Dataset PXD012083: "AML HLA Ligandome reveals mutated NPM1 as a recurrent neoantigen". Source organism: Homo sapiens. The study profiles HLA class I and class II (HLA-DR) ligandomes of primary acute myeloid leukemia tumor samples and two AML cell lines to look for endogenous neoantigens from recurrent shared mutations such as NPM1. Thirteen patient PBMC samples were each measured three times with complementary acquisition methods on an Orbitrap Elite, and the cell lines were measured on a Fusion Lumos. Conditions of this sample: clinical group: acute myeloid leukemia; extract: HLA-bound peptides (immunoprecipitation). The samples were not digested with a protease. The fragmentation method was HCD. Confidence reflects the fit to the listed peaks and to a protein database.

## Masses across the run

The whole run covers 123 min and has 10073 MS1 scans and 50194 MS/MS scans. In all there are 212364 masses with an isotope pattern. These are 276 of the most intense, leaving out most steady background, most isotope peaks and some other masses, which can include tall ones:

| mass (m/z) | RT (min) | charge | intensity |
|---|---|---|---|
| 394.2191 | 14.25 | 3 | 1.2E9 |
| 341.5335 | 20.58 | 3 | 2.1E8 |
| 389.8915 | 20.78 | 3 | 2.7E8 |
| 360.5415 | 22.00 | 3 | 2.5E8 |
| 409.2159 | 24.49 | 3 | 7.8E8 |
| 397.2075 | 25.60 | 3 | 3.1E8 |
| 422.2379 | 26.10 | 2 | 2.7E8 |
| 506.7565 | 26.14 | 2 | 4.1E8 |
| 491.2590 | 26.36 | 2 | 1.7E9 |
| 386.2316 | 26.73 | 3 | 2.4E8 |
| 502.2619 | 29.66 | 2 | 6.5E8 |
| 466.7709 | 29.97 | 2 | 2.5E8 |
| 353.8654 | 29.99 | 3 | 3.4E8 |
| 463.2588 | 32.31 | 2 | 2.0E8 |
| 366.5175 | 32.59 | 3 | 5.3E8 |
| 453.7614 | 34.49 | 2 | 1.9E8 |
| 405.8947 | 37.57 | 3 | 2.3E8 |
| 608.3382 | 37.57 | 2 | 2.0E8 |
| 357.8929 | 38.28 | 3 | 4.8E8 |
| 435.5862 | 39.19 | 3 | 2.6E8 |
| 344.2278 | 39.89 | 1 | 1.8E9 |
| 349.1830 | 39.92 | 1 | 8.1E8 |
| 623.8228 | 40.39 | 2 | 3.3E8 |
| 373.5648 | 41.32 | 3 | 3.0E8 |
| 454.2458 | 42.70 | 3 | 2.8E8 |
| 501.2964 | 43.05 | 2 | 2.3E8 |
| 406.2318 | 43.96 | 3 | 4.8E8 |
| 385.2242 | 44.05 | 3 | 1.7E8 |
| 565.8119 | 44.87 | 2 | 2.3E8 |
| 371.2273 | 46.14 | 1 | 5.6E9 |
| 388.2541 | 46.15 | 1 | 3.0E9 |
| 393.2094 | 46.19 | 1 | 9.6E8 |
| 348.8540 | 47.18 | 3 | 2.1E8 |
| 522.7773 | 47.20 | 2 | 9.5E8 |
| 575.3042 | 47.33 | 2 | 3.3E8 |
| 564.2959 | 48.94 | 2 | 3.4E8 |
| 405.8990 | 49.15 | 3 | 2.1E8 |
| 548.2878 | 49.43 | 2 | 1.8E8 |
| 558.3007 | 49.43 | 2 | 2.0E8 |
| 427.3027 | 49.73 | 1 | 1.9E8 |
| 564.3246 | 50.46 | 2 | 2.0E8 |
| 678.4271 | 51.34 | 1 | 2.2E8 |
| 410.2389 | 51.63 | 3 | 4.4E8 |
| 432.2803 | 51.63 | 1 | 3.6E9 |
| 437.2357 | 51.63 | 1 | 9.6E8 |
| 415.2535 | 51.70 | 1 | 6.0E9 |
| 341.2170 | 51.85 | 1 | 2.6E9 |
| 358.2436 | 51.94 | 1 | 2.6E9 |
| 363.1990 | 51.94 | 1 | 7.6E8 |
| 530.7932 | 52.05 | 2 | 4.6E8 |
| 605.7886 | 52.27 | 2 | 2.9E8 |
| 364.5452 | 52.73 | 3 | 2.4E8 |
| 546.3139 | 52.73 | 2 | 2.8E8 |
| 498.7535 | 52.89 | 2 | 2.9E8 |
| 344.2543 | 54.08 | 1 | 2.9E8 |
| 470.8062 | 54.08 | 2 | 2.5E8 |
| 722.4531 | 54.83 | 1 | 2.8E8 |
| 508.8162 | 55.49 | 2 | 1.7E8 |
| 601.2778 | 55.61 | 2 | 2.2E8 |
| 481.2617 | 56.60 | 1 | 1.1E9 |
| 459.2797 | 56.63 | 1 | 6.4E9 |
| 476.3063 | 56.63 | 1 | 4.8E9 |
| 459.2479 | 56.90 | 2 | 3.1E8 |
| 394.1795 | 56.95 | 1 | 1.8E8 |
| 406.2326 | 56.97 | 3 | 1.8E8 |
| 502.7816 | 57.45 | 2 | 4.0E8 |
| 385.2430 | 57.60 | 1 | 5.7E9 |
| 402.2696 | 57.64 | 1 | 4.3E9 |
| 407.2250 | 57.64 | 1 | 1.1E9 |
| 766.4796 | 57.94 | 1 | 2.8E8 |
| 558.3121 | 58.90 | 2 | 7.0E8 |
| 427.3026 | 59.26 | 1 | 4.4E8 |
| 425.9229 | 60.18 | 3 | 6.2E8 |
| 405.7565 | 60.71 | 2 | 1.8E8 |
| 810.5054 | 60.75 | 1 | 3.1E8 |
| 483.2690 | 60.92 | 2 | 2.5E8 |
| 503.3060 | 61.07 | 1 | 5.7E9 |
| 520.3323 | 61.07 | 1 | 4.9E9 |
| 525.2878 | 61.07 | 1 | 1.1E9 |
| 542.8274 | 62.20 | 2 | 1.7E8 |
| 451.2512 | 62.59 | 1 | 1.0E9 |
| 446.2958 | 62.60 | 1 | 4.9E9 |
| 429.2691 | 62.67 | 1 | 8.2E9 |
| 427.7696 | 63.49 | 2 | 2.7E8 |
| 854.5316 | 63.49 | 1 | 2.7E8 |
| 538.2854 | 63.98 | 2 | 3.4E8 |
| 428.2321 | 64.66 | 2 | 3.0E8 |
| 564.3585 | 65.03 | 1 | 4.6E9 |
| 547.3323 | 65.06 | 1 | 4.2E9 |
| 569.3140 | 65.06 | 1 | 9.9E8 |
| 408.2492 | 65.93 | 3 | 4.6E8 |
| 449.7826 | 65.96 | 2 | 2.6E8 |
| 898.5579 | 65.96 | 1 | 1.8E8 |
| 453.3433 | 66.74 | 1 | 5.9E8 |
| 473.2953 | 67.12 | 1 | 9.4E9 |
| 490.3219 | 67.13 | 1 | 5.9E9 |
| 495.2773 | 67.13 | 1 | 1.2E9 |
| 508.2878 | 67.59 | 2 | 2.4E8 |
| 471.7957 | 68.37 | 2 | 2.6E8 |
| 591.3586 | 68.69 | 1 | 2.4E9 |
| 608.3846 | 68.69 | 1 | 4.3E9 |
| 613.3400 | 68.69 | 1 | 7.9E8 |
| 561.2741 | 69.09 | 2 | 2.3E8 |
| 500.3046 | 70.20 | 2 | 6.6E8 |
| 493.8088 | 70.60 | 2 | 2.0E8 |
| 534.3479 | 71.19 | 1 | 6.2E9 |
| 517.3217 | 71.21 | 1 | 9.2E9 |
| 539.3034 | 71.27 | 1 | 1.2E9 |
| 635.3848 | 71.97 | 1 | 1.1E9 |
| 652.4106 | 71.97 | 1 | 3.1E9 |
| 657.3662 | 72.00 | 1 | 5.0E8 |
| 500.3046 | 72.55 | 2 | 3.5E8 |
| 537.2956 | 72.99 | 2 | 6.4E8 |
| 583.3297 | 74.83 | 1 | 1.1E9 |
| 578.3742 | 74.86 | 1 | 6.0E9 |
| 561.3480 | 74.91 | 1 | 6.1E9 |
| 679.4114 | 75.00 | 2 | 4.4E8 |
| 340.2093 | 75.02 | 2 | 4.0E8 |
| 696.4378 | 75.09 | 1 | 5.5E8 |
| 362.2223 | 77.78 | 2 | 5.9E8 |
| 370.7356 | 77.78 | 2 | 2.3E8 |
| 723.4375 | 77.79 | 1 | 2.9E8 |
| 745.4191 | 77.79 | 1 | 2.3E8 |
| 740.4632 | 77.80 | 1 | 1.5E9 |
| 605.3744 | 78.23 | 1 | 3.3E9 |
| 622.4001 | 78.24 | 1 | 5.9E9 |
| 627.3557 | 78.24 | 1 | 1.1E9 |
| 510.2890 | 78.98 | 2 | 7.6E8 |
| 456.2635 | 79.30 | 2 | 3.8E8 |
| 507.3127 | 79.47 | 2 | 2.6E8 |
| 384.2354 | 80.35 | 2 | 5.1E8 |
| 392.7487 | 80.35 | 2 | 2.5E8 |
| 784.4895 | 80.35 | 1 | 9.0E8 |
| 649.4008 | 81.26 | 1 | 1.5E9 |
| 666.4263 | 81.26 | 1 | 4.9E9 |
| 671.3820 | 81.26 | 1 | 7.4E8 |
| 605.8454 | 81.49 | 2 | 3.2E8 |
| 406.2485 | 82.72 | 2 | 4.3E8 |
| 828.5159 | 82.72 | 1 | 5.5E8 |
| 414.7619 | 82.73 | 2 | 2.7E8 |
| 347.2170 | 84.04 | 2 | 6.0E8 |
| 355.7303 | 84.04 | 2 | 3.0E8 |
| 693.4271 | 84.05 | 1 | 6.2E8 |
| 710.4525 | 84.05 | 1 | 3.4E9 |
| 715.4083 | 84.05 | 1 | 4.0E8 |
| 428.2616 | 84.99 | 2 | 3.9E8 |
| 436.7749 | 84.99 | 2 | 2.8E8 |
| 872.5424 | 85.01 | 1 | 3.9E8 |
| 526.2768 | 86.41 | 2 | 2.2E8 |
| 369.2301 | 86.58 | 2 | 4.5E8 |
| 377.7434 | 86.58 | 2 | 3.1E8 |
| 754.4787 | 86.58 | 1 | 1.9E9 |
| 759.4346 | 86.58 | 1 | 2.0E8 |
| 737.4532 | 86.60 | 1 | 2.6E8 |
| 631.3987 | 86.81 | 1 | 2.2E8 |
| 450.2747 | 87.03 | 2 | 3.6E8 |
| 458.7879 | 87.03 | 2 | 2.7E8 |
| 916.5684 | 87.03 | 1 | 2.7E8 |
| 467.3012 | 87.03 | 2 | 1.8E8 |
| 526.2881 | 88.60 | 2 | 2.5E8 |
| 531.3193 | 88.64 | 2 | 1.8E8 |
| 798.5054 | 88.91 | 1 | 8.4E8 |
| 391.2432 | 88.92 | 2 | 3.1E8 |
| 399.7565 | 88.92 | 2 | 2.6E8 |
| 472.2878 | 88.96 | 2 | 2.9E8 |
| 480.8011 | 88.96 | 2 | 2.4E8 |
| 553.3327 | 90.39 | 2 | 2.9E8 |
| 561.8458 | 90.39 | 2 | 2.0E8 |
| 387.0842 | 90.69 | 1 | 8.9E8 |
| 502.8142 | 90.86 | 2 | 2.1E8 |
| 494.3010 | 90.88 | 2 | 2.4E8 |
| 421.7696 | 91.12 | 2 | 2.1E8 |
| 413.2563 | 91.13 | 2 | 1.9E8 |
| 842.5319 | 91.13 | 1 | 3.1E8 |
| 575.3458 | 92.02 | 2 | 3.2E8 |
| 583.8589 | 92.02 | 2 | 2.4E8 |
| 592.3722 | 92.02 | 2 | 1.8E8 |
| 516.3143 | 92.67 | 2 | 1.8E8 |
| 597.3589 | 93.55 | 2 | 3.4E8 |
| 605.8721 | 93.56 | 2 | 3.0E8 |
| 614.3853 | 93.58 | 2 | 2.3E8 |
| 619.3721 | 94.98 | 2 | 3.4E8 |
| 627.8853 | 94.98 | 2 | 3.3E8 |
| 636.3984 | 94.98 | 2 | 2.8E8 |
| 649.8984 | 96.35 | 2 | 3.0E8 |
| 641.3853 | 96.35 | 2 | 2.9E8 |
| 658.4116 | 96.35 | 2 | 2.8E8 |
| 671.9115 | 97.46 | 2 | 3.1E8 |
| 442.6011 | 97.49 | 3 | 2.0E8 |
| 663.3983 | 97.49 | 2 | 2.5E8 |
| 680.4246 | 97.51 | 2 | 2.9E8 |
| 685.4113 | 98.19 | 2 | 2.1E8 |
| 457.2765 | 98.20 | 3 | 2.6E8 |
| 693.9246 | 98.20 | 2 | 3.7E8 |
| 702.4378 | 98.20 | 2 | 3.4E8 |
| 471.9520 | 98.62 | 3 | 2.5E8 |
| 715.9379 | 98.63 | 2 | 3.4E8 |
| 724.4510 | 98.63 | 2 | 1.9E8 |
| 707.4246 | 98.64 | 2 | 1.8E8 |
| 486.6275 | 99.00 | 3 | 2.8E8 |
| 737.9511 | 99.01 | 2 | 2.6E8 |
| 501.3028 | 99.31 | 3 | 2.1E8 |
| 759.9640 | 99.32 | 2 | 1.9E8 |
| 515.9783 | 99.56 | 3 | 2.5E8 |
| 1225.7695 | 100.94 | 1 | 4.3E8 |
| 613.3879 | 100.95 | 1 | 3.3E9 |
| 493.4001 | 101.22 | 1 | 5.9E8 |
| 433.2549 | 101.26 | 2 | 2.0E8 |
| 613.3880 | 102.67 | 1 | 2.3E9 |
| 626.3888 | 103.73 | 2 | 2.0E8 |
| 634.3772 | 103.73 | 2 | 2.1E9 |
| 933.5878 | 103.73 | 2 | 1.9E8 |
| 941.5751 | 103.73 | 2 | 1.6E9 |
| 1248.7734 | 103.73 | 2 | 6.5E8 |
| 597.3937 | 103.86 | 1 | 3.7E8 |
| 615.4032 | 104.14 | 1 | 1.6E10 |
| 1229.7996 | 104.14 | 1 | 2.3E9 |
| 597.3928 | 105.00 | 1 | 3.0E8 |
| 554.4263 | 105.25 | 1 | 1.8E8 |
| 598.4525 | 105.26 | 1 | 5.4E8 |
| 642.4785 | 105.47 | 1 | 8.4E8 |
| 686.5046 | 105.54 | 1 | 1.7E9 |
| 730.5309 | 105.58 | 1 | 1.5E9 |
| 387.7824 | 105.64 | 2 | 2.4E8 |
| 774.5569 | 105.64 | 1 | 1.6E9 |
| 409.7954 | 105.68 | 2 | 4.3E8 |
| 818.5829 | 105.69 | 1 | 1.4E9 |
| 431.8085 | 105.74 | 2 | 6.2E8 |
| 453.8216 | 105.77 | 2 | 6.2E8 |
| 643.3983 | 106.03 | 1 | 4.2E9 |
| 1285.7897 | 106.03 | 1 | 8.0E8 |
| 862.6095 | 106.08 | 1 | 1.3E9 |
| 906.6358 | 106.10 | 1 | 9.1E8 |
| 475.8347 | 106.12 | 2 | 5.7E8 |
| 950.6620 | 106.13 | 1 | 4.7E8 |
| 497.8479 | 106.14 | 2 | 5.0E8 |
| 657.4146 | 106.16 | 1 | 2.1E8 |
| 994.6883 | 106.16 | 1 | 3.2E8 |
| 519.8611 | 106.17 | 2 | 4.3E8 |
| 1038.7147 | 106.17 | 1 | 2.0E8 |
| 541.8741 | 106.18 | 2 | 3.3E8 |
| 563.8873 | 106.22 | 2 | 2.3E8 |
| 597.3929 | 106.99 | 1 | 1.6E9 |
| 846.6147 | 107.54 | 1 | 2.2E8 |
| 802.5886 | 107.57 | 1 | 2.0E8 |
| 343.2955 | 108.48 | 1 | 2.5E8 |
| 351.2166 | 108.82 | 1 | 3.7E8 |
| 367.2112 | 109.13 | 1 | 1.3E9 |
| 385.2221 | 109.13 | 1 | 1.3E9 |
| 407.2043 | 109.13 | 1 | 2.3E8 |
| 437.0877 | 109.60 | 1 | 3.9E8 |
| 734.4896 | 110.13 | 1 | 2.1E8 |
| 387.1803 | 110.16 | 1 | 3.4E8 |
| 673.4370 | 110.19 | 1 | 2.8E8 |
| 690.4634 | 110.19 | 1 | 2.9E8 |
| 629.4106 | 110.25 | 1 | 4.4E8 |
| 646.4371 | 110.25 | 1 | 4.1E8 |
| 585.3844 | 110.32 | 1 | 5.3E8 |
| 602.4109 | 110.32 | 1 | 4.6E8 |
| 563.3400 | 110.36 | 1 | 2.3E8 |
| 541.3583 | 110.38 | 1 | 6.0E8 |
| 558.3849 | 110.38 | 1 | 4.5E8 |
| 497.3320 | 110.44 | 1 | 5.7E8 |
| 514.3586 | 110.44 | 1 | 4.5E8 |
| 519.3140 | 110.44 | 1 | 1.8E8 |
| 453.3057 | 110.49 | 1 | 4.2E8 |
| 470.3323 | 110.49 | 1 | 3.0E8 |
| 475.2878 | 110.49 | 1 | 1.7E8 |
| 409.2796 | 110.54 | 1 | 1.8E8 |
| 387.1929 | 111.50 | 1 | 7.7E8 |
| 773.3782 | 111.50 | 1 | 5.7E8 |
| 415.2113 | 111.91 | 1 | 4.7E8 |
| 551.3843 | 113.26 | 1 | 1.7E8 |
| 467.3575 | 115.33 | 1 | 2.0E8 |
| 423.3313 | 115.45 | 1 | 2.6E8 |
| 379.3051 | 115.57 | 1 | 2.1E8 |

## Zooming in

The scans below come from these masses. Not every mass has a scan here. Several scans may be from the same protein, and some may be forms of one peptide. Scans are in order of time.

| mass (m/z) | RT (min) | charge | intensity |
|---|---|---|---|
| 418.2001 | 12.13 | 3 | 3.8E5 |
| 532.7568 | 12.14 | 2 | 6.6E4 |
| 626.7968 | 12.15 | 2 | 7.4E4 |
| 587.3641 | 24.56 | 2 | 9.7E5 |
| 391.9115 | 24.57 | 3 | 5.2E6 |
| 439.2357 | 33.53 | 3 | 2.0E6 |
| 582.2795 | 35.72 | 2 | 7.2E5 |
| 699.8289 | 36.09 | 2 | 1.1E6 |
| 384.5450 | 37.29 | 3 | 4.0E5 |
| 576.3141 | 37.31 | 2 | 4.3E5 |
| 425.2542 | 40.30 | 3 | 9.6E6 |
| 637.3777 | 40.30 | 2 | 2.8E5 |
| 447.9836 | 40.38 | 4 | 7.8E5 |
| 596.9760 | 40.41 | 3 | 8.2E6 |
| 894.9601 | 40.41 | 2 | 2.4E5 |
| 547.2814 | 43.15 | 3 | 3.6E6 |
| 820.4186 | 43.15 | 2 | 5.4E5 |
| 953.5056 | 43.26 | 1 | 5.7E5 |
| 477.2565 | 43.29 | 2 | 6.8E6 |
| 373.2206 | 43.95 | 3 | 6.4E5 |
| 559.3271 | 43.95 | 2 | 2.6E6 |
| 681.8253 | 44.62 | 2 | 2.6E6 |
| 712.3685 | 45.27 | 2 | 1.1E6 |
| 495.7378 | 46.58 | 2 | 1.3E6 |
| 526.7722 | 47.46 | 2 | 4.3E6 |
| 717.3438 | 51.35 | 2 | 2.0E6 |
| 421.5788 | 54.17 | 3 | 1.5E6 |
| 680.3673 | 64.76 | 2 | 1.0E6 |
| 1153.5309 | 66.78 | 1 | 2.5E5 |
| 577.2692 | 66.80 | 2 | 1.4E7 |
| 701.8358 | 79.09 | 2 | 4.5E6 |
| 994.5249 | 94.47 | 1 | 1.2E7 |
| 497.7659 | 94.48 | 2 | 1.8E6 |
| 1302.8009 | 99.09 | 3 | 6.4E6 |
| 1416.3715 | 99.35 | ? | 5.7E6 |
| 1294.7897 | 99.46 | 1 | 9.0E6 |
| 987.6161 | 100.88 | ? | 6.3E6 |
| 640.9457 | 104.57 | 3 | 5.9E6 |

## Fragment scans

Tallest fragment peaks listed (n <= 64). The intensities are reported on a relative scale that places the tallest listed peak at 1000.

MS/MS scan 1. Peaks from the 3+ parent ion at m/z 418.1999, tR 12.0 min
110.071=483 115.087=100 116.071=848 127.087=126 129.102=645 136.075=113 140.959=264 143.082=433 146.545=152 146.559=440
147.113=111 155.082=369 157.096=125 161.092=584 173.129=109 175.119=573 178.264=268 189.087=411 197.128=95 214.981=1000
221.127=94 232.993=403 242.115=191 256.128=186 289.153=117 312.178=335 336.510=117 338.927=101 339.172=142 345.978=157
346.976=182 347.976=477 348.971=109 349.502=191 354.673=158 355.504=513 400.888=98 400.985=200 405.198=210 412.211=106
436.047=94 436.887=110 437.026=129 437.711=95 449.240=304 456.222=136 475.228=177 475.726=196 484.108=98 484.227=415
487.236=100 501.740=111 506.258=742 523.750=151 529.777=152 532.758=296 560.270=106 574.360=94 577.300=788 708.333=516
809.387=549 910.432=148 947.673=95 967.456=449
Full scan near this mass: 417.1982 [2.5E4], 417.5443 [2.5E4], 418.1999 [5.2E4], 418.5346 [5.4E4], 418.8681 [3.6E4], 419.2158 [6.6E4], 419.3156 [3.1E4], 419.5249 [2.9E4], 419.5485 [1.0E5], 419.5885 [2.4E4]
Annotation:
- 175.119: y1
- 312.178: y2
- 449.240: y3
- 506.258: y4
- 577.300: y5
- 289.153: y5(2+)
- 708.333: y6
- 354.673: y6(2+)
- 809.387: y7
- 405.198: y7(2+)
- 910.432: y8
- 967.456: y9
- 484.227: y9(2+)
- 532.758: y10(2+)
- 189.087: b2
- 560.270: y5-NH3
- 475.228: y9-H2O(2+)
- 523.750: y10-H2O(2+)
- 161.092: a2
- 127.087: int(PG-CO)
- 155.082: int(PG)
- 256.128: int(TPG)
- 110.071: immonium H
- 475.726: y9-H2O(2+) iso1
Call: STPGTTMAGHHR, 99%
Protein: Forkhead box protein J3 (FOXJ3, Q9UPW0)

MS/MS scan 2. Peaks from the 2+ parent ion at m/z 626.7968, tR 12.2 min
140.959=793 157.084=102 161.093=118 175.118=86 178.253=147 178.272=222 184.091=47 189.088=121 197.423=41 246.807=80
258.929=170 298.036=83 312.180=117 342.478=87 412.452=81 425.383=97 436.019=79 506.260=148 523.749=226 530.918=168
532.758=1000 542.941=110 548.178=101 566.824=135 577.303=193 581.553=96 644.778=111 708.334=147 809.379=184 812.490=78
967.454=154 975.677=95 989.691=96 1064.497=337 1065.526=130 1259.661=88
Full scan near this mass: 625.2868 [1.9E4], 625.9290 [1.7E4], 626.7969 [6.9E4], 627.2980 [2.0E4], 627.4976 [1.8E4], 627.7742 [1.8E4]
The same neutral mass as scan 1, in a different charge state and at about the same time. Shared peaks include scan 1's y1, y2, y4, y5, y6, y7, y9 and y10(2+).
Annotation:
- 175.118: y1
- 312.180: y2
- 506.260: y4
- 577.303: y5
- 708.334: y6
- 809.379: y7
- 967.454: y9
- 1064.497: y10
- 532.758: y10(2+)
- 189.088: b2
- 523.749: y10-H2O(2+)
- 161.093: a2
Call: STPGTTMAGHHR, 99%
Protein: Forkhead box protein J3 (FOXJ3, Q9UPW0)

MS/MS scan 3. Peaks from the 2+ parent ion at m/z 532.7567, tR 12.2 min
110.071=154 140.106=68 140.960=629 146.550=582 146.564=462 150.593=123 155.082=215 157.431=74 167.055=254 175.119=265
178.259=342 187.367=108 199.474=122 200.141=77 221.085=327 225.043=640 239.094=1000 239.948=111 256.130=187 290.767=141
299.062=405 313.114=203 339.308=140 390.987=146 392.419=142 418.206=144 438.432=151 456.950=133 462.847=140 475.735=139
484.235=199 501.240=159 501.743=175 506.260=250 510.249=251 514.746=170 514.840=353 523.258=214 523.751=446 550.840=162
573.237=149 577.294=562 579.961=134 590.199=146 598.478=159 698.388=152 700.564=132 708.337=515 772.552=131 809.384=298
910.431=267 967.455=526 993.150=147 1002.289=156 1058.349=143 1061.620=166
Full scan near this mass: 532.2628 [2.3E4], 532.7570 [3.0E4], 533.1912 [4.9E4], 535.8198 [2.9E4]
Relative to scan 1, the neutral mass is about 188.08 Da lighter. The peaks in common include that scan's y1, y4, y5, y6, y7, y8, y9 and y9(2+).
Annotation:
- 175.119: y1
- 506.260: y4
- 577.294: y5
- 708.337: y6
- 809.384: y7
- 910.431: y8
- 967.455: y9
- 484.235: y9(2+)
- 155.082: b2
- 256.130: b3
- 523.751: parent-H2O(2+)
- 110.071: immonium H
Call: PGTTMAGHHR, 99%
Protein: Forkhead box protein J3 (FOXJ3, Q9UPW0)

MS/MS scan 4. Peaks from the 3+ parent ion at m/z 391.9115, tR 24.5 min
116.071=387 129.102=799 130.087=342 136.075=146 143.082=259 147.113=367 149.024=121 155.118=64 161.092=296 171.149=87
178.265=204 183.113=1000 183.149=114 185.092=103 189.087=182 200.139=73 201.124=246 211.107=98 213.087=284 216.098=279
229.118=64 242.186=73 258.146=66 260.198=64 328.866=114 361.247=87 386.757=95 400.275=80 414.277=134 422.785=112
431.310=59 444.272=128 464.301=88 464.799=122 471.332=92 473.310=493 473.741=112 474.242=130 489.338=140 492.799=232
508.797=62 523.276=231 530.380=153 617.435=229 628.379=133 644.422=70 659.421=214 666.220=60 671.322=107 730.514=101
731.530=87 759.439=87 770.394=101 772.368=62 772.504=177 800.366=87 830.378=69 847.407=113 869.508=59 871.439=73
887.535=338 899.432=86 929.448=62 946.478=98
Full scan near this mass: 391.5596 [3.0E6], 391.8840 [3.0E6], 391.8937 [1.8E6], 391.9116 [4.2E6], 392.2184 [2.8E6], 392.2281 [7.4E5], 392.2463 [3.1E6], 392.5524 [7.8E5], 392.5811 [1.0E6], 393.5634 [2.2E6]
Annotation:
- 147.113: y1
- 260.198: y2
- 361.247: y3
- 489.338: y4
- 617.435: y5
- 730.514: y6
- 422.785: y7(2+)
- 473.310: y8(2+)
- 229.118: b2
- 129.102: y1-H2O
- 130.087: y1-NH3
- 242.186: y2-H2O
- 471.332: y4-H2O
- 414.277: y7-NH3(2+)
- 464.301: y8-H2O(2+)
- 464.799: y8-NH3(2+)
- 211.107: b2-H2O
- 201.124: a2
Call: EVTNIKKTLK, 99%
Protein: COP9 signalosome complex subunit 7b (COPS7B, Q9H9Q2)
Further peaks fit a co-eluting peptide: STPDLEVRKK/3 at m/z 391.56, with b2 189.087, y3 431.310, y4 530.380, y5 659.421, y6 772.504, y7 887.535

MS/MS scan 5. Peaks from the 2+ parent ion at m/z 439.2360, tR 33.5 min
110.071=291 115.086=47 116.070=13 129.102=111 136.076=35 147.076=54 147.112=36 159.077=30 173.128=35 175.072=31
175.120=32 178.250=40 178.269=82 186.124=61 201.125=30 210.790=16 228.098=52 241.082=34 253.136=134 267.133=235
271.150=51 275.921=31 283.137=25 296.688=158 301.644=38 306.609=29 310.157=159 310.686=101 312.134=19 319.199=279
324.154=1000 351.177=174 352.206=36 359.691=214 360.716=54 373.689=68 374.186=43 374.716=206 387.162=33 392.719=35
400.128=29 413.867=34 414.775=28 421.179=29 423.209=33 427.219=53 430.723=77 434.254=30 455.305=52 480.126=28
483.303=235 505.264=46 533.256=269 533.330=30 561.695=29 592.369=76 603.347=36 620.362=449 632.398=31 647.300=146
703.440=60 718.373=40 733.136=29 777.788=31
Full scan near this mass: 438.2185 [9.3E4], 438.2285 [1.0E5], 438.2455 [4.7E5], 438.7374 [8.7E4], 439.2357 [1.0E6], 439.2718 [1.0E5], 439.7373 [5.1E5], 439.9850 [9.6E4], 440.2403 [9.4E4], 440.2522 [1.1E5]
Annotation: -
Call: no peptide assigned

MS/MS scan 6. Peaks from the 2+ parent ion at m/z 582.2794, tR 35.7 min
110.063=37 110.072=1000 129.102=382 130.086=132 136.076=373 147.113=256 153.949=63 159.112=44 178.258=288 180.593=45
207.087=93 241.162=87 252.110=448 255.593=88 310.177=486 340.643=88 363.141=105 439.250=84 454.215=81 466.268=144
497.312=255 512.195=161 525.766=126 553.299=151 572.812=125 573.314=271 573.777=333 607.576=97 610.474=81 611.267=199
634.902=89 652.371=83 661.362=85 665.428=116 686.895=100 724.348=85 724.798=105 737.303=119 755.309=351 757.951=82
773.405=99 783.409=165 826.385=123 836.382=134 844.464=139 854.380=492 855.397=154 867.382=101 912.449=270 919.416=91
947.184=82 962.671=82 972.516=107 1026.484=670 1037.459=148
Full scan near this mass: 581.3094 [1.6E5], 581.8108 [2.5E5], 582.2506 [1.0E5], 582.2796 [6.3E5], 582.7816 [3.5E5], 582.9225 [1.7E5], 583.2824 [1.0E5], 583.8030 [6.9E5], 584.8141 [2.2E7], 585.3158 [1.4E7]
Annotation:
- 147.113: y1
- 310.177: y2
- 466.268: y4
- 553.299: y5
- 652.371: y6
- 783.409: y7
- 912.449: y8
- 1026.484: y9
- 252.110: b2
- 512.195: b4
- 611.267: b5
- 755.309: b7
- 854.380: b8
- 129.102: y1-H2O
- 130.086: y1-NH3
- 363.141: b3-H2O
- 340.643: b6-H2O(2+)
- 737.303: b7-H2O
- 836.382: b8-H2O
- 826.385: a8
- 573.777: parent-NH3(2+)
- 110.072: immonium H
- 136.076: immonium Y
Call: HNEMVSGVYK, 99%
Protein: Trafficking protein particle complex subunit 6B (TRAPPC6B, Q86SZ2)

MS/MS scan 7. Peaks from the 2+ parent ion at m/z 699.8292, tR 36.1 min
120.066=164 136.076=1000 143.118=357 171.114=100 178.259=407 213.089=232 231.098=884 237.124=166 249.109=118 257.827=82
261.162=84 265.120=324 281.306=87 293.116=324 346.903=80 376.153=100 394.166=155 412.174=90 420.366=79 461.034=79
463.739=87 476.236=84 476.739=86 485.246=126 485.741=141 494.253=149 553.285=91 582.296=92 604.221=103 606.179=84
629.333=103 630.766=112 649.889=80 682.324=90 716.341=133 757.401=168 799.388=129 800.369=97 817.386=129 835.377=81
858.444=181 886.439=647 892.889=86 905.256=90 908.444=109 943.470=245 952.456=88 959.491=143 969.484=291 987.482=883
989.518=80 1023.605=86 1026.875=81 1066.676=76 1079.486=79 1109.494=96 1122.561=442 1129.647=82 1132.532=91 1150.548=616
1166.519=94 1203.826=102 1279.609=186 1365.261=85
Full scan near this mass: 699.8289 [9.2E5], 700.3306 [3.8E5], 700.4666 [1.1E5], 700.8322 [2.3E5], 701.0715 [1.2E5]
Annotation:
- 120.066: y1
- 249.109: y2
- 412.174: y3
- 171.114: b2
- 629.333: b6
- 757.401: b7
- 886.439: b8
- 987.482: b9
- 494.253: b9(2+)
- 1150.548: b10
- 1279.609: b11
- 231.098: y2-H2O
- 394.166: y3-H2O
- 969.484: b9-H2O
- 485.246: b9-H2O(2+)
- 485.741: b9-NH3(2+)
- 1132.532: b10-H2O
- 143.118: a2
- 858.444: a8
- 959.491: a9
- 1122.561: a10
- 237.124: int(TY-CO)
- 265.120: int(TY)
- 293.116: int(YE)
- 136.076: immonium Y
Call: GLSTRNQETYET, 98%
Protein: High affinity immunoglobulin epsilon receptor subunit gamma (FCER1G, P30273)

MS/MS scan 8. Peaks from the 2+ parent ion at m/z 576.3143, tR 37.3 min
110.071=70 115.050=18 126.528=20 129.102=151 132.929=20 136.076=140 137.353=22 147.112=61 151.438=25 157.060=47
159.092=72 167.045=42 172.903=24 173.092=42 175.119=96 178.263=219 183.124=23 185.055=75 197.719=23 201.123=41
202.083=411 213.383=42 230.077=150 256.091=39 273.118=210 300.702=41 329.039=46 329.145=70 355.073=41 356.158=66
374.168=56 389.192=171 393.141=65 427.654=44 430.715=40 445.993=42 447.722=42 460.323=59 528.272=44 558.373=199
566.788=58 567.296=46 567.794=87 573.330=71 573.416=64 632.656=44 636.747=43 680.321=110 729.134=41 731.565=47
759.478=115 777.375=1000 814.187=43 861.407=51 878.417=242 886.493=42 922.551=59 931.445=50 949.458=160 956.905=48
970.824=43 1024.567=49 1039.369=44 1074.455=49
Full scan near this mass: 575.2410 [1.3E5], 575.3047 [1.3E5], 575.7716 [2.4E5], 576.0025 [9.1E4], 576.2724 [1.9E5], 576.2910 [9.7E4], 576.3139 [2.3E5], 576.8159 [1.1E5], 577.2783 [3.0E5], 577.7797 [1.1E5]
Annotation:
- 147.112: y1
- 460.323: y4
- 573.416: y5
- 759.478: y6
- 922.551: y7
- 230.077: b2
- 393.141: b3
- 129.102: y1-H2O
- 202.083: a2
- 567.794: parent-NH3(2+)
- 136.076: immonium Y
- 159.092: immonium W
Call: DNYWLGKKK, 99%
Protein: Cytosolic non-specific dipeptidase (CNDP2, Q96KP4)

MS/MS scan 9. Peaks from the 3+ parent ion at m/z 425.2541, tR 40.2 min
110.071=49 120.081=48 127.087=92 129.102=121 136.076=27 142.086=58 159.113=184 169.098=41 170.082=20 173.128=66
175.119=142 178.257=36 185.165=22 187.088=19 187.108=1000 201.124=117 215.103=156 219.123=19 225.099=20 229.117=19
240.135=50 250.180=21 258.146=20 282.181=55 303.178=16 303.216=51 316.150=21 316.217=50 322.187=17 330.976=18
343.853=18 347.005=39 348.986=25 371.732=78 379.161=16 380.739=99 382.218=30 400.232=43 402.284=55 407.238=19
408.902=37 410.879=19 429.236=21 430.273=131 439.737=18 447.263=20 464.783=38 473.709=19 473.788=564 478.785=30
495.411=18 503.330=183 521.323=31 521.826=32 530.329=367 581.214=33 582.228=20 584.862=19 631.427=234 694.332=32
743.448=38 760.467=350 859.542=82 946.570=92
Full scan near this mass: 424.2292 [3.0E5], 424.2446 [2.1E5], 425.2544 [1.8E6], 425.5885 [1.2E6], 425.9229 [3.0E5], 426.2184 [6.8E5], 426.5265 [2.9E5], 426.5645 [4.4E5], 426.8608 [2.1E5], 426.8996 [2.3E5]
Annotation:
- 175.119: y1
- 303.216: y2
- 402.284: y3
- 503.330: y4
- 631.427: y5
- 316.217: y5(2+)
- 760.467: y6
- 380.739: y6(2+)
- 859.542: y7
- 430.273: y7(2+)
- 946.570: y8
- 473.788: y8(2+)
- 530.329: y9(2+)
- 215.103: b2
- 743.448: y6-NH3
- 371.732: y6-H2O(2+)
- 464.783: y8-H2O(2+)
- 521.323: y9-H2O(2+)
- 187.108: a2
- 173.128: int(IS-CO)
- 201.124: int(IS)
- 229.117: int(VE)
- 240.135: int(EK-H2O)
- 258.146: int(EK)
- 316.150: int(SVE)
- 429.236: int(ISVE)
- 521.826: y9-H2O(2+) iso1
Call: DVISVEKTVKR, 99%
Protein: Integrin-linked kinase-associated serine/threonine phosphatase 2C (ILKAP, Q9H0C8)

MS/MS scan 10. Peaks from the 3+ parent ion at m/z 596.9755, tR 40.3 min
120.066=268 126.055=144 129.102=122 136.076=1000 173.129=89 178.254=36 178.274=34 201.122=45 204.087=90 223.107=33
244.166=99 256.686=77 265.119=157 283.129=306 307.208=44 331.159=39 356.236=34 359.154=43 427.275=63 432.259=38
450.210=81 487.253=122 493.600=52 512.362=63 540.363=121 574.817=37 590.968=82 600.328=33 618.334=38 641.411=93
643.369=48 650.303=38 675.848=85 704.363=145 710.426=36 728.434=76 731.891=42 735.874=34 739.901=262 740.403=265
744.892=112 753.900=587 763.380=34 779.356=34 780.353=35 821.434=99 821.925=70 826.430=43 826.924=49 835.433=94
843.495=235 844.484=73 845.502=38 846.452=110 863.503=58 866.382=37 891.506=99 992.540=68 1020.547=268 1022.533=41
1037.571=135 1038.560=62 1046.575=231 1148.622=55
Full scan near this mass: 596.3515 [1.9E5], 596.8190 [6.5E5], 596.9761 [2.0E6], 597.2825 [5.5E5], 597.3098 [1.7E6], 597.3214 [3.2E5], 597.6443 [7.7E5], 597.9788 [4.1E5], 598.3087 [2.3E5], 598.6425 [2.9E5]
Annotation:
- 120.066: y1
- 283.129: y2
- 356.236: b3
- 427.275: b4
- 540.363: b5
- 641.411: b6
- 728.434: b7
- 891.506: b8
- 1020.547: b9
- 1148.622: b10
- 574.817: b10(2+)
- 618.334: b11(2+)
- 675.848: b12(2+)
- 704.363: b13(2+)
- 753.900: b14(2+)
- 835.433: b15(2+)
- 265.119: y2-H2O
- 710.426: b7-H2O
- 744.892: b14-H2O(2+)
- 826.430: b15-H2O(2+)
- 826.924: b15-NH3(2+)
- 512.362: a5
- 863.503: a8
- 590.968: parent-H2O(3+)
- 331.159: int(KSD)
- 359.154: int(SDGV)
- 136.076: immonium Y
Call: RKAAITSYEKSDGVYT, 99%
Protein: High affinity immunoglobulin epsilon receptor subunit gamma (FCER1G, P30273)

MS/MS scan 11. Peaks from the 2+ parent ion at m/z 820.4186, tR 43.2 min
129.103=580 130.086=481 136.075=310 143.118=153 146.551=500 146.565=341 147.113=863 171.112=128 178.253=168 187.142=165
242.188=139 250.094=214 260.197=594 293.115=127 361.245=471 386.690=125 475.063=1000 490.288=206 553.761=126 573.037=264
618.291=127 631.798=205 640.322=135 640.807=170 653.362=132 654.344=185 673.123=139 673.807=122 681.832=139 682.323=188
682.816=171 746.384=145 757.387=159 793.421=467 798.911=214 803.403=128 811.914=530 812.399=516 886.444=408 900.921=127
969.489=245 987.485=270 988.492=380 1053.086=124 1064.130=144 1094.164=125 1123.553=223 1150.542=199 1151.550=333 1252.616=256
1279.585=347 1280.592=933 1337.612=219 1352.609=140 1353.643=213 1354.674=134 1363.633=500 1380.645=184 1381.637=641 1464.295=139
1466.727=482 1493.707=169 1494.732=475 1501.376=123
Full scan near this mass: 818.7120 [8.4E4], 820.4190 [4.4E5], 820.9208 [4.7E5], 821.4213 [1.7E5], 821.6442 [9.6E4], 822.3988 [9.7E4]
Compared with scan 7, the neutral mass is about 241.18 Da heavier. The peaks in common include scan 7's b2, b7, b8, b9, b10 and b11. Shifted by that mass: scan 7's y1 to 361.245 (y3 here), y2 to 490.288 (y4 here), y3 to 653.362 (y5 here).
Annotation:
- 147.113: y1
- 260.197: y2
- 361.245: y3
- 490.288: y4
- 653.362: y5
- 171.112: b2
- 757.387: b7
- 886.444: b8
- 987.485: b9
- 1150.542: b10
- 1279.585: b11
- 1380.645: b12
- 1493.707: b13
- 129.103: y1-H2O
- 130.086: y1-NH3
- 242.188: y2-H2O
- 969.489: b9-H2O
- 631.798: b11-NH3(2+)
- 1363.633: b12-NH3
- 682.323: b12-NH3(2+)
- 143.118: a2
- 811.914: parent-NH3(2+)
- 136.075: immonium Y
Call: GLSTRNQETYETLK, 99%
Protein: High affinity immunoglobulin epsilon receptor subunit gamma (FCER1G, P30273)

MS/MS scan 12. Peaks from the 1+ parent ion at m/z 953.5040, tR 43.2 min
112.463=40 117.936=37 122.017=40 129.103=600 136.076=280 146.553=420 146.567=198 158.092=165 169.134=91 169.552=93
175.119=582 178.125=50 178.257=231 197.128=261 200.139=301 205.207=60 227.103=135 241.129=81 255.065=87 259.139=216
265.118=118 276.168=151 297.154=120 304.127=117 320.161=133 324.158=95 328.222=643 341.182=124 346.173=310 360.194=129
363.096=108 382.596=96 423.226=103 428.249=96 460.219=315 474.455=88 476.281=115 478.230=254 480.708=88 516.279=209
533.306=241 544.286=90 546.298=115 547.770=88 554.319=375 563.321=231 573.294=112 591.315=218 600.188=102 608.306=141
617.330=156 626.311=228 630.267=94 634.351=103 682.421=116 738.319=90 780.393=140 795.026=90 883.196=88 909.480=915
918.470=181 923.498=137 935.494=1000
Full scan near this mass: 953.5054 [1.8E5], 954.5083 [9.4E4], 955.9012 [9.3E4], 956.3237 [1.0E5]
Annotation:
- 175.119: y1
- 276.168: y2
- 476.281: y4
- 533.306: y5
- 634.351: y6
- 320.161: b3
- 478.230: b5
- 591.315: b6
- 516.279: y5-NH3
- 617.330: y6-NH3
- 780.393: y7-NH3
- 460.219: b5-H2O
- 129.103: a2
- 563.321: a6
- 935.494: parent-H2O
- 136.076: immonium Y
Call: GVYTGLSTR, 99%
Protein: High affinity immunoglobulin epsilon receptor subunit gamma (FCER1G, P30273)

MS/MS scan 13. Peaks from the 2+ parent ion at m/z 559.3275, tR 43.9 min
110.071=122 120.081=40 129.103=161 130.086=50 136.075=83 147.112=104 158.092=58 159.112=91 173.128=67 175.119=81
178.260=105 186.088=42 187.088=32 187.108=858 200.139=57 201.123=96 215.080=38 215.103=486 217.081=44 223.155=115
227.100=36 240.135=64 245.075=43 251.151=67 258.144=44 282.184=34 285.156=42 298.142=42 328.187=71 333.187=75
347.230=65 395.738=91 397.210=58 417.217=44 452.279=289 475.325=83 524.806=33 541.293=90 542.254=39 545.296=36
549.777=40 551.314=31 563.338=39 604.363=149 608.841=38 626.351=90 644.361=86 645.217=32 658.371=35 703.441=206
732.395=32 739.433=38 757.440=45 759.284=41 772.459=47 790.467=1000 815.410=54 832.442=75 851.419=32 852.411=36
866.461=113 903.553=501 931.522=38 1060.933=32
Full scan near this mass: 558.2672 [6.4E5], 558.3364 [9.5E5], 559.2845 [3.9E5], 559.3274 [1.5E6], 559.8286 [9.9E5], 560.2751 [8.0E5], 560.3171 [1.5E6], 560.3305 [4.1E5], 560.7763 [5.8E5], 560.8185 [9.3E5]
Relative to scan 9, this peptide measures about 156.10 Da lighter. Shared peaks include that scan's b2. Shifted by that mass: scan 9's y2 to 147.112 (y1 here), y4 to 347.230 (y3 here), y5 to 475.325 (y4 here), y6 to 604.363 (y5 here), y7 to 703.441 (y6 here).
Annotation:
- 147.112: y1
- 347.230: y3
- 475.325: y4
- 604.363: y5
- 703.441: y6
- 790.467: y7
- 395.738: y7(2+)
- 903.553: y8
- 452.279: y8(2+)
- 215.103: b2
- 328.187: b3
- 129.103: y1-H2O
- 130.086: y1-NH3
- 772.459: y7-H2O
- 397.210: b4-H2O
- 187.108: a2
- 173.128: int(IS-CO)
- 201.123: int(IS)
- 240.135: int(EK-H2O)
- 258.144: int(EK)
Call: DVISVEKTVK, 99%
Protein: Integrin-linked kinase-associated serine/threonine phosphatase 2C (ILKAP, Q9H0C8)

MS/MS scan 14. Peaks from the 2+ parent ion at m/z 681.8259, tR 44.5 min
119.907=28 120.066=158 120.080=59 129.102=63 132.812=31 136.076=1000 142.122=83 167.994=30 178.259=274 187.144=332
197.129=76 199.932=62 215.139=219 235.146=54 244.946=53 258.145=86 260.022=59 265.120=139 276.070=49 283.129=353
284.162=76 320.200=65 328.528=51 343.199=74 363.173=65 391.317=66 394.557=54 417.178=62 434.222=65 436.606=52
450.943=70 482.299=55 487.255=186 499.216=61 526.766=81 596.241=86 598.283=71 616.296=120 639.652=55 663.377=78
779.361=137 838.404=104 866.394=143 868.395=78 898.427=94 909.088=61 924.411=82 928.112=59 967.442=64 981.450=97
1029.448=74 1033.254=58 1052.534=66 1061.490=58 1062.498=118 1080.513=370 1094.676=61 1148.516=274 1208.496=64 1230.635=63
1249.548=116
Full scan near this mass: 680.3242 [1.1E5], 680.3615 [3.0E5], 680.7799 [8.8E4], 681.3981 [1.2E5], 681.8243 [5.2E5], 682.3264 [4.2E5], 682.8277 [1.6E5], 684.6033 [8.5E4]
Relative to scan 10, this peptide measures about 426.27 Da lighter. The peaks in common include that scan's y1 and y2. Shifted by that mass: scan 10's b6 to 215.139 (b2 here).
Annotation:
- 120.066: y1
- 283.129: y2
- 898.427: y8
- 1061.490: y9
- 1148.516: y10
- 1249.548: y11
- 215.139: b2
- 981.450: b9
- 1080.513: b10
- 265.120: y2-H2O
- 197.129: b2-H2O
- 284.162: b3-H2O
- 1062.498: b10-H2O
- 187.144: a2
- 1052.534: a10
- 258.145: int(EK)
- 136.076: immonium Y
Call: ITSYEKSDGVYT, 99%
Protein: High affinity immunoglobulin epsilon receptor subunit gamma (FCER1G, P30273)

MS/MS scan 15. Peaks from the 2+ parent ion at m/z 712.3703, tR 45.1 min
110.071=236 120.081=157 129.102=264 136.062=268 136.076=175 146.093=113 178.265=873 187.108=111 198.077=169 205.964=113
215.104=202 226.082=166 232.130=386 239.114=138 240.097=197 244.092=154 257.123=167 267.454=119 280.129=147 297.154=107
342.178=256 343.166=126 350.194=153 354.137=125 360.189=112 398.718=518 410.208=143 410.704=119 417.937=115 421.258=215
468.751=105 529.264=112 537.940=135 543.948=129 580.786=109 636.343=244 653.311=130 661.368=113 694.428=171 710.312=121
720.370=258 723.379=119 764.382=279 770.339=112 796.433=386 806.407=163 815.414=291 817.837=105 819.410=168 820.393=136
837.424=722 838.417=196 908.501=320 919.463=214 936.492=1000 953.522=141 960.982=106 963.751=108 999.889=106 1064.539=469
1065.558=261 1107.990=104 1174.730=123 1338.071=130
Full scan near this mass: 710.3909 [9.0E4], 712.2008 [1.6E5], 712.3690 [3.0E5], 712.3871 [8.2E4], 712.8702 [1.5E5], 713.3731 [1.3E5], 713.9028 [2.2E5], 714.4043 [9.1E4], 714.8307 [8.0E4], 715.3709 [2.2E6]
Annotation:
- 232.130: y2
- 360.189: y3
- 421.258: b4
- 636.343: b6
- 723.379: b7
- 837.424: b8
- 936.492: b9
- 468.751: b9(2+)
- 1064.539: b10
- 215.104: y2-NH3
- 342.178: y3-H2O
- 343.166: y3-NH3
- 819.410: b8-H2O
- 820.393: b8-NH3
- 410.208: b8-H2O(2+)
- 410.704: b8-NH3(2+)
- 919.463: b9-NH3
- 908.501: a9
- 110.071: immonium H
Call: GLIHSQSNVQQNV, 99%
Protein: Forkhead box protein J3 (FOXJ3, Q9UPW0)

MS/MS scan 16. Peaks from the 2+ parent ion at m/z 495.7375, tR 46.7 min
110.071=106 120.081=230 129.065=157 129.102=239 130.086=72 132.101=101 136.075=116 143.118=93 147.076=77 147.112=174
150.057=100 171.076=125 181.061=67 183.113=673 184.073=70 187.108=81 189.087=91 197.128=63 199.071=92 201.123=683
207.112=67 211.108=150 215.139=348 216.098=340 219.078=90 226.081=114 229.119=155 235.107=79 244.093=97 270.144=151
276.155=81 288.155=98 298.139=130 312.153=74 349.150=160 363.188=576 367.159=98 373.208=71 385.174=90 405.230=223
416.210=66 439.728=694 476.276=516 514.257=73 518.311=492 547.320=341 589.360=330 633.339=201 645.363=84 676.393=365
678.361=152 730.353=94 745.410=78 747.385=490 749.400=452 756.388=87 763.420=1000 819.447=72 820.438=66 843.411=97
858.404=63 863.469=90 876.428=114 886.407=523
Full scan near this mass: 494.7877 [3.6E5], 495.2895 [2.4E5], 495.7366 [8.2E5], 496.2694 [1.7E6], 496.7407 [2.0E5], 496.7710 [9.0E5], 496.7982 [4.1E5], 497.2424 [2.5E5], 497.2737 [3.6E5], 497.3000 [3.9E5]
Annotation:
- 150.057: y1
- 405.230: y3
- 518.311: y4
- 633.339: y5
- 747.385: y6
- 876.428: y7
- 244.093: b2
- 730.353: y6-NH3
- 858.404: y7-H2O
- 226.081: b2-H2O
- 216.098: a2
Call: NENDIRVM, 99%
Protein: CUGBP Elav-like family member 2 (CELF2, O95319)

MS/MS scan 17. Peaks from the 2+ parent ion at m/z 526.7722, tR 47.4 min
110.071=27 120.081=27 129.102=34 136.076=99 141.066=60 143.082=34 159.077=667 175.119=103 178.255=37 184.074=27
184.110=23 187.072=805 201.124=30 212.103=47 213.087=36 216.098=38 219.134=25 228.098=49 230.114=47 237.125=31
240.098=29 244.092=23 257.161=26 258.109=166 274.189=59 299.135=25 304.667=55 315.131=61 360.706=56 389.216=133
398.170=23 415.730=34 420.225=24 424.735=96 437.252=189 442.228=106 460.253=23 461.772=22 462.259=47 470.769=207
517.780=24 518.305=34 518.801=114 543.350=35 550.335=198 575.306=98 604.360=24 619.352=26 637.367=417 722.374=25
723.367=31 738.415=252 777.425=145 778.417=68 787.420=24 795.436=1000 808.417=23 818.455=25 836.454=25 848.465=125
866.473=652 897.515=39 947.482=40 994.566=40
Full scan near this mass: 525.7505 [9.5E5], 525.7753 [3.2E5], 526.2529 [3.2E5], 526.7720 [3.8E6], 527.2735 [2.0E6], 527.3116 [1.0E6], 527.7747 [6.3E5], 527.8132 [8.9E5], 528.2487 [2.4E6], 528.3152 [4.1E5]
Annotation:
- 175.119: y1
- 274.189: y2
- 437.252: y3
- 550.335: y4
- 637.367: y5
- 738.415: y6
- 795.436: y7
- 866.473: y8
- 187.072: b2
- 258.109: b3
- 315.131: b4
- 257.161: y2-NH3
- 420.225: y3-NH3
- 619.352: y5-H2O
- 360.706: y6-H2O(2+)
- 777.425: y7-H2O
- 778.417: y7-NH3
- 389.216: y7-H2O(2+)
- 848.465: y8-H2O
- 424.735: y8-H2O(2+)
- 460.253: y9-H2O(2+)
- 240.098: b3-H2O
- 398.170: b5-H2O
- 159.077: a2
- 230.114: a3
- 143.082: int(AA)
- 201.124: int(SL)
- 136.076: immonium Y
Call: DAAGTSLYVR, 99%
Protein: Branched-chain-amino-acid aminotransferase, mitochondrial (BCAT2, O15382)

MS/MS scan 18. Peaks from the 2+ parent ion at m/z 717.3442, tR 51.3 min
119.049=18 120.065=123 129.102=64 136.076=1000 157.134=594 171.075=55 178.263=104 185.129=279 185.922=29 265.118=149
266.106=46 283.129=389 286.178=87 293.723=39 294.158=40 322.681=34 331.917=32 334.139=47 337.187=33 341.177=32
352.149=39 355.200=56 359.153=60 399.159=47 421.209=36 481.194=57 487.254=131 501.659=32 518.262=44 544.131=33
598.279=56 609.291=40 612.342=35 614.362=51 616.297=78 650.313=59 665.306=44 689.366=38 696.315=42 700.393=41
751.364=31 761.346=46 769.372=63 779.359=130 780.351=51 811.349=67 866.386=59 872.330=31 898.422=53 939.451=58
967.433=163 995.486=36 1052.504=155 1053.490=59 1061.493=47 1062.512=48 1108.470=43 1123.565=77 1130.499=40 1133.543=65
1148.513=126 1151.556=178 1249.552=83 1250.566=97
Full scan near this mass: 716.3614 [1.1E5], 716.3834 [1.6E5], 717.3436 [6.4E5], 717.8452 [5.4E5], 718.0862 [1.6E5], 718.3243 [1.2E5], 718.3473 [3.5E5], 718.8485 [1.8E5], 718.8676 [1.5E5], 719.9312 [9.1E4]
Relative to scan 14, this peptide measures about 71.04 Da heavier. Recurring here: that scan's y1, y2, y8, y9, y10 and y11. Moved by the same mass: that scan's b2 to 286.178 (b3 here), b9 to 1052.504 (b10 here), b10 to 1151.556 (b11 here).
Annotation:
- 120.065: y1
- 283.129: y2
- 769.372: y7
- 898.422: y8
- 1061.493: y9
- 1148.513: y10
- 1249.552: y11
- 185.129: b2
- 286.178: b3
- 665.306: b6
- 995.486: b9
- 1052.504: b10
- 1151.556: b11
- 265.118: y2-H2O
- 421.209: y4-H2O
- 751.364: y7-H2O
- 1130.499: y10-H2O
- 355.200: b4-H2O
- 518.262: b5-H2O
- 1133.543: b11-H2O
- 157.134: a2
- 1123.565: a11
- 334.139: int(TSY-H2O)
- 352.149: int(TSY)
- 481.194: int(TSYE)
- 136.076: immonium Y
- 1250.566: y11 iso1
Call: AITSYEKSDGVYT, 99%
Protein: High affinity immunoglobulin epsilon receptor subunit gamma (FCER1G, P30273)

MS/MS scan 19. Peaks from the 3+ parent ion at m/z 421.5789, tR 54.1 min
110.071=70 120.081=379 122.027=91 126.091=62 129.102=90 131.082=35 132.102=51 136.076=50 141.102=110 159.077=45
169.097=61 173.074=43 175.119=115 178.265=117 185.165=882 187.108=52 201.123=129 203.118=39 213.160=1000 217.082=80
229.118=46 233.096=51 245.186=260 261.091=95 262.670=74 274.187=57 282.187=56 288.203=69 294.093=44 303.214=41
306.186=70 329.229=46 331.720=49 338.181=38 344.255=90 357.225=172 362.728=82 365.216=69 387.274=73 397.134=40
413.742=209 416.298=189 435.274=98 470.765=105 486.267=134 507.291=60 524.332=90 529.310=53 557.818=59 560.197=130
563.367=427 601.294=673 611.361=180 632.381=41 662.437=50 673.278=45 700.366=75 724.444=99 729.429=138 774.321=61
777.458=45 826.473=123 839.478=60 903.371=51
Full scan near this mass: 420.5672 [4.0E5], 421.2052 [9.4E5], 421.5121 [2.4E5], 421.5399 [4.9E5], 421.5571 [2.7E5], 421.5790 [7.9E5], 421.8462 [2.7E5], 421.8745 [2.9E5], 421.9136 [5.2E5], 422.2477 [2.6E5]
Annotation:
- 303.214: y2
- 416.298: y3
- 563.367: y4
- 282.187: y4(2+)
- 662.437: y5
- 331.720: y5(2+)
- 777.458: y6
- 357.225: b3
- 486.267: b4
- 601.294: b5
- 700.366: b6
- 129.102: y1-H2O
- 329.229: a3
- 120.081: immonium F
Call: RTVEDVFLRK, 99%
Protein: Small ribosomal subunit protein uS3m (MRPS24, Q96EL2)

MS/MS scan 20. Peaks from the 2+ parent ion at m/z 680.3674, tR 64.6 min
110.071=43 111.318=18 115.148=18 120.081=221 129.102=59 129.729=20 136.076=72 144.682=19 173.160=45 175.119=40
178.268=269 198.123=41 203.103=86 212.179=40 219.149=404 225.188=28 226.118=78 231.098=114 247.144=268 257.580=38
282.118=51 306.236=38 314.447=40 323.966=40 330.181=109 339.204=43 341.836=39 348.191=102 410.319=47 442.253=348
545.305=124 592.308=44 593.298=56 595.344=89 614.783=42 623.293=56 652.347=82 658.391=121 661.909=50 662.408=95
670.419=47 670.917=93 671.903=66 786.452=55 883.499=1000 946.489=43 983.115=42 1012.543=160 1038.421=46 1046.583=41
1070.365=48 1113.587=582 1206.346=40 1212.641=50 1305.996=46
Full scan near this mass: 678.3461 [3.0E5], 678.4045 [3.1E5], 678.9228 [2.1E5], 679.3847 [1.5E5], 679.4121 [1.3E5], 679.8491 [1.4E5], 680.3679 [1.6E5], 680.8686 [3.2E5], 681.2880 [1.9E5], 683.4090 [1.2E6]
Annotation:
- 175.119: y1
- 545.305: y4
- 658.391: y5
- 786.452: y6
- 883.499: y7
- 442.253: y7(2+)
- 1012.543: y8
- 1113.587: y9
- 1212.641: y10
- 247.144: b2
- 348.191: b3
- 330.181: b3-H2O
- 219.149: a2
- 198.123: int(PQ-CO)
- 203.103: int(TE-CO)
- 226.118: int(PQ)
- 231.098: int(TE)
- 339.204: int(PQI)
- 120.081: immonium F
Call: FVTEPQIIQER, 99%
Protein: Breast cancer type 1 susceptibility protein (BRCA1, P38398)

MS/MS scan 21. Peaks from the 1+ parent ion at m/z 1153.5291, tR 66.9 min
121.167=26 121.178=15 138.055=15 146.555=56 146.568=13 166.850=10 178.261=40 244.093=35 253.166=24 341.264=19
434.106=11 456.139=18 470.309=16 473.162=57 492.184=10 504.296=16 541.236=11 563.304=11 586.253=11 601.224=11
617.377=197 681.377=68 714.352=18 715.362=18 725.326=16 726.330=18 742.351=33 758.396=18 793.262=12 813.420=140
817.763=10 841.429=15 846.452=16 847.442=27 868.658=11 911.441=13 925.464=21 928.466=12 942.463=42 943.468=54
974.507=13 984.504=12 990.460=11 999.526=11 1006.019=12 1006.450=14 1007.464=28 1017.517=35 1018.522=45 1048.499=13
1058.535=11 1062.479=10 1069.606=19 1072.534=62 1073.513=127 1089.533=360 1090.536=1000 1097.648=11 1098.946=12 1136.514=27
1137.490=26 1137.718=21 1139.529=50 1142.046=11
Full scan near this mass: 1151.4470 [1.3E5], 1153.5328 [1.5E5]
Annotation:
- 681.377: y5
- 244.093: b2
- 473.162: b4
- 586.253: b5
- 742.351: b6
- 841.429: b7
- 504.296: y4-CH4SO
- 617.377: y5-CH4SO
- 846.452: y7-CH4SO
- 456.139: b4-NH3
- 725.326: b6-NH3
- 714.352: a6
- 813.420: a7
- 1089.533: parent-CH4SO
- 1136.514: parent-NH3
Call: NENDIRVM[Oxidation]F, 90%
Protein: CUGBP Elav-like family member 2 (CELF2, O95319)

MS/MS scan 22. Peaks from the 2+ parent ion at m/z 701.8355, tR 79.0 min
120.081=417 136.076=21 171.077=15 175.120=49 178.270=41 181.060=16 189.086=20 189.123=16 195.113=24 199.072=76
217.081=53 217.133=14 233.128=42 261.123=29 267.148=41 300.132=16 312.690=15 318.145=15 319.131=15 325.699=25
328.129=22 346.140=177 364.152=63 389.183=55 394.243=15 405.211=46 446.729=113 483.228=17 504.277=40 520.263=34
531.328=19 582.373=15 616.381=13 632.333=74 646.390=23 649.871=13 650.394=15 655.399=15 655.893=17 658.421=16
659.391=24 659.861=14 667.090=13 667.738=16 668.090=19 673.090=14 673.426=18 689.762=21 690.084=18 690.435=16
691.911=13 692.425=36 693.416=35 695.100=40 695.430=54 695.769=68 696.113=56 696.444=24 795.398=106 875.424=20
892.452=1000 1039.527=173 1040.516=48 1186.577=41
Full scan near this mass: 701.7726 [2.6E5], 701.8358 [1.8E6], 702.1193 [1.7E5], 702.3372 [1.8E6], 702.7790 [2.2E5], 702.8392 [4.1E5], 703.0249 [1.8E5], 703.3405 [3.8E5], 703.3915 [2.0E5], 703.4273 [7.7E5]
Annotation:
- 175.120: y1
- 405.211: y3
- 504.277: y4
- 632.333: y5
- 795.398: y6
- 892.452: y7
- 446.729: y7(2+)
- 1039.527: y8
- 520.263: y8(2+)
- 1186.577: y9
- 217.081: b2
- 364.152: b3
- 875.424: y7-NH3
- 199.072: b2-H2O
- 346.140: b3-H2O
- 189.086: a2
- 233.128: int(PY-CO)
- 261.123: int(PY)
- 389.183: int(PYQ)
- 120.081: immonium F
- 136.076: immonium Y
Call: ESFFPYQVTER, 99%
Protein: Queuine tRNA-ribosyltransferase accessory subunit 2 (QTRT2, Q9H974)

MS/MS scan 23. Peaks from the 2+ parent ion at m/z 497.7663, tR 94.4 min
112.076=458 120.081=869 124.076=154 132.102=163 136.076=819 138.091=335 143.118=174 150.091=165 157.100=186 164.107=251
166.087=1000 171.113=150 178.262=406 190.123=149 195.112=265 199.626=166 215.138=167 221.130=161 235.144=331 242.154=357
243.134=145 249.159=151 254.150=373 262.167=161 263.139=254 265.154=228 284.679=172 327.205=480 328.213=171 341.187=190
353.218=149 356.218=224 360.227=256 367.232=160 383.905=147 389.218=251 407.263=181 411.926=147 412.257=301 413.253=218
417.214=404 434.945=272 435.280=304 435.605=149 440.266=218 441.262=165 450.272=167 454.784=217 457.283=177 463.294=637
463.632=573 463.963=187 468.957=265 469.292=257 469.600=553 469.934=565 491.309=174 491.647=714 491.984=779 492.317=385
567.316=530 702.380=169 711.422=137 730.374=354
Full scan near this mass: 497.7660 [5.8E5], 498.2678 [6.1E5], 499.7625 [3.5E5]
Annotation:
- 166.087: y1
- 265.154: y2
- 243.134: b2
- 567.316: b6
- 730.374: b7
- 215.138: a2
- 702.380: a7
- 254.150: int(PGV)
- 417.214: int(PGVY)
- 120.081: immonium F
- 136.076: immonium Y
Call: LEAPGVYVF, 95%
Protein: COP9 signalosome complex subunit 7b (COPS7B, Q9H9Q2) (or a close relative)

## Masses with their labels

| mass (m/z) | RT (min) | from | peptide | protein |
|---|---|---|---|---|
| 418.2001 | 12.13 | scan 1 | STPGTTMAGHHR | FOXJ3 |
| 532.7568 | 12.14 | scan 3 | PGTTMAGHHR | FOXJ3 |
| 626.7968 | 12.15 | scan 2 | STPGTTMAGHHR | FOXJ3 |
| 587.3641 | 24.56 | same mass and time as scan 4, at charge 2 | EVTNIKKTLK | COPS7B |
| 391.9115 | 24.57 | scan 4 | EVTNIKKTLK | COPS7B |
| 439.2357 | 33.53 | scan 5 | unknown | - |
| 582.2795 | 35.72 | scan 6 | HNEMVSGVYK | TRAPPC6B |
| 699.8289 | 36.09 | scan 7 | GLSTRNQETYET | FCER1G |
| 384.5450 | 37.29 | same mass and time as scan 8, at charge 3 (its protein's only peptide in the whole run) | DNYWLGKKK | CNDP2 (rests on one peptide) |
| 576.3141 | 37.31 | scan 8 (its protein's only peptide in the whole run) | DNYWLGKKK | CNDP2 (rests on one peptide) |
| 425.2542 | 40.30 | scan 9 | DVISVEKTVKR | ILKAP |
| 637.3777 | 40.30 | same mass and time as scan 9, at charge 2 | DVISVEKTVKR | ILKAP |
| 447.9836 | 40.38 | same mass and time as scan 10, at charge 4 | RKAAITSYEKSDGVYT | FCER1G |
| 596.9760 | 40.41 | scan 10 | RKAAITSYEKSDGVYT | FCER1G |
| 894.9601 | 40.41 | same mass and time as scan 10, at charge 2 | RKAAITSYEKSDGVYT | FCER1G |
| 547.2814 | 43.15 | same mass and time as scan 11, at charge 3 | GLSTRNQETYETLK | FCER1G |
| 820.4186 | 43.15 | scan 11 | GLSTRNQETYETLK | FCER1G |
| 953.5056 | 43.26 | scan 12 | GVYTGLSTR | FCER1G |
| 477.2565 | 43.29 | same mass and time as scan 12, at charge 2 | GVYTGLSTR | FCER1G |
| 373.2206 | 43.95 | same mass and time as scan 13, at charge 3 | DVISVEKTVK | ILKAP |
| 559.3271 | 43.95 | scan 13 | DVISVEKTVK | ILKAP |
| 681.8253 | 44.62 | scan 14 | ITSYEKSDGVYT | FCER1G |
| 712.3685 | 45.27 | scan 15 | GLIHSQSNVQQNV | FOXJ3 |
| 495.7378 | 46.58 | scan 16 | NENDIRVM | CELF2 |
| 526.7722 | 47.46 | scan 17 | DAAGTSLYVR | BCAT2 |
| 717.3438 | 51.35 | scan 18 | AITSYEKSDGVYT | FCER1G |
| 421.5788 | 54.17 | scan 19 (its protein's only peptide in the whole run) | RTVEDVFLRK | MRPS24 (rests on one peptide) |
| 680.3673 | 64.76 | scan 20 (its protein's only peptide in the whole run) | FVTEPQIIQER | BRCA1 (rests on one peptide) |
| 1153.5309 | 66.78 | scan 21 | NENDIRVM[Oxidation]F | CELF2 |
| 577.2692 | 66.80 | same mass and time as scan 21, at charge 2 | NENDIRVM[Oxidation]F | CELF2 |
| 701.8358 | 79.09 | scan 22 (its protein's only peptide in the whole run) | ESFFPYQVTER | QTRT2 (rests on one peptide) |
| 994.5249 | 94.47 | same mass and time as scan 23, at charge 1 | LEAPGVYVF | COPS7B (or a close relative) |
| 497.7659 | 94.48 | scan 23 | LEAPGVYVF | COPS7B (or a close relative) |
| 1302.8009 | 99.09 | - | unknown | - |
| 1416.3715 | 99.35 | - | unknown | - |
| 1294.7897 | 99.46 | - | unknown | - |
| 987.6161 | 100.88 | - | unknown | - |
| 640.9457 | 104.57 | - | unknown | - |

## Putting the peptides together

- Scans 1, 2, 3 and 15: 3 peptides of Forkhead box protein J3 (FOXJ3, Q9UPW0). These scans cover residues 520-532 and 577-588 of its 622 residues.
- Scans 4 and 23: 2 peptides of COP9 signalosome complex subunit 7b (COPS7B, Q9H9Q2). These scans cover residues 35-43 and 212-221 of its 264 residues. 1 of the peptides could also come from a close relative.
- Scans 7, 10, 11, 12, 14 and 18: 6 peptides of High affinity immunoglobulin epsilon receptor subunit gamma (FCER1G, P30273). These scans cover residues 51-80 of its 86 residues.
- Scans 9 and 13: 2 peptides of Integrin-linked kinase-associated serine/threonine phosphatase 2C (ILKAP, Q9H0C8). These scans cover residues 179-189 of its 392 residues.
- Scans 16 and 21: 2 peptides of CUGBP Elav-like family member 2 (CELF2, O95319). These scans cover residues 144-152 of its 508 residues.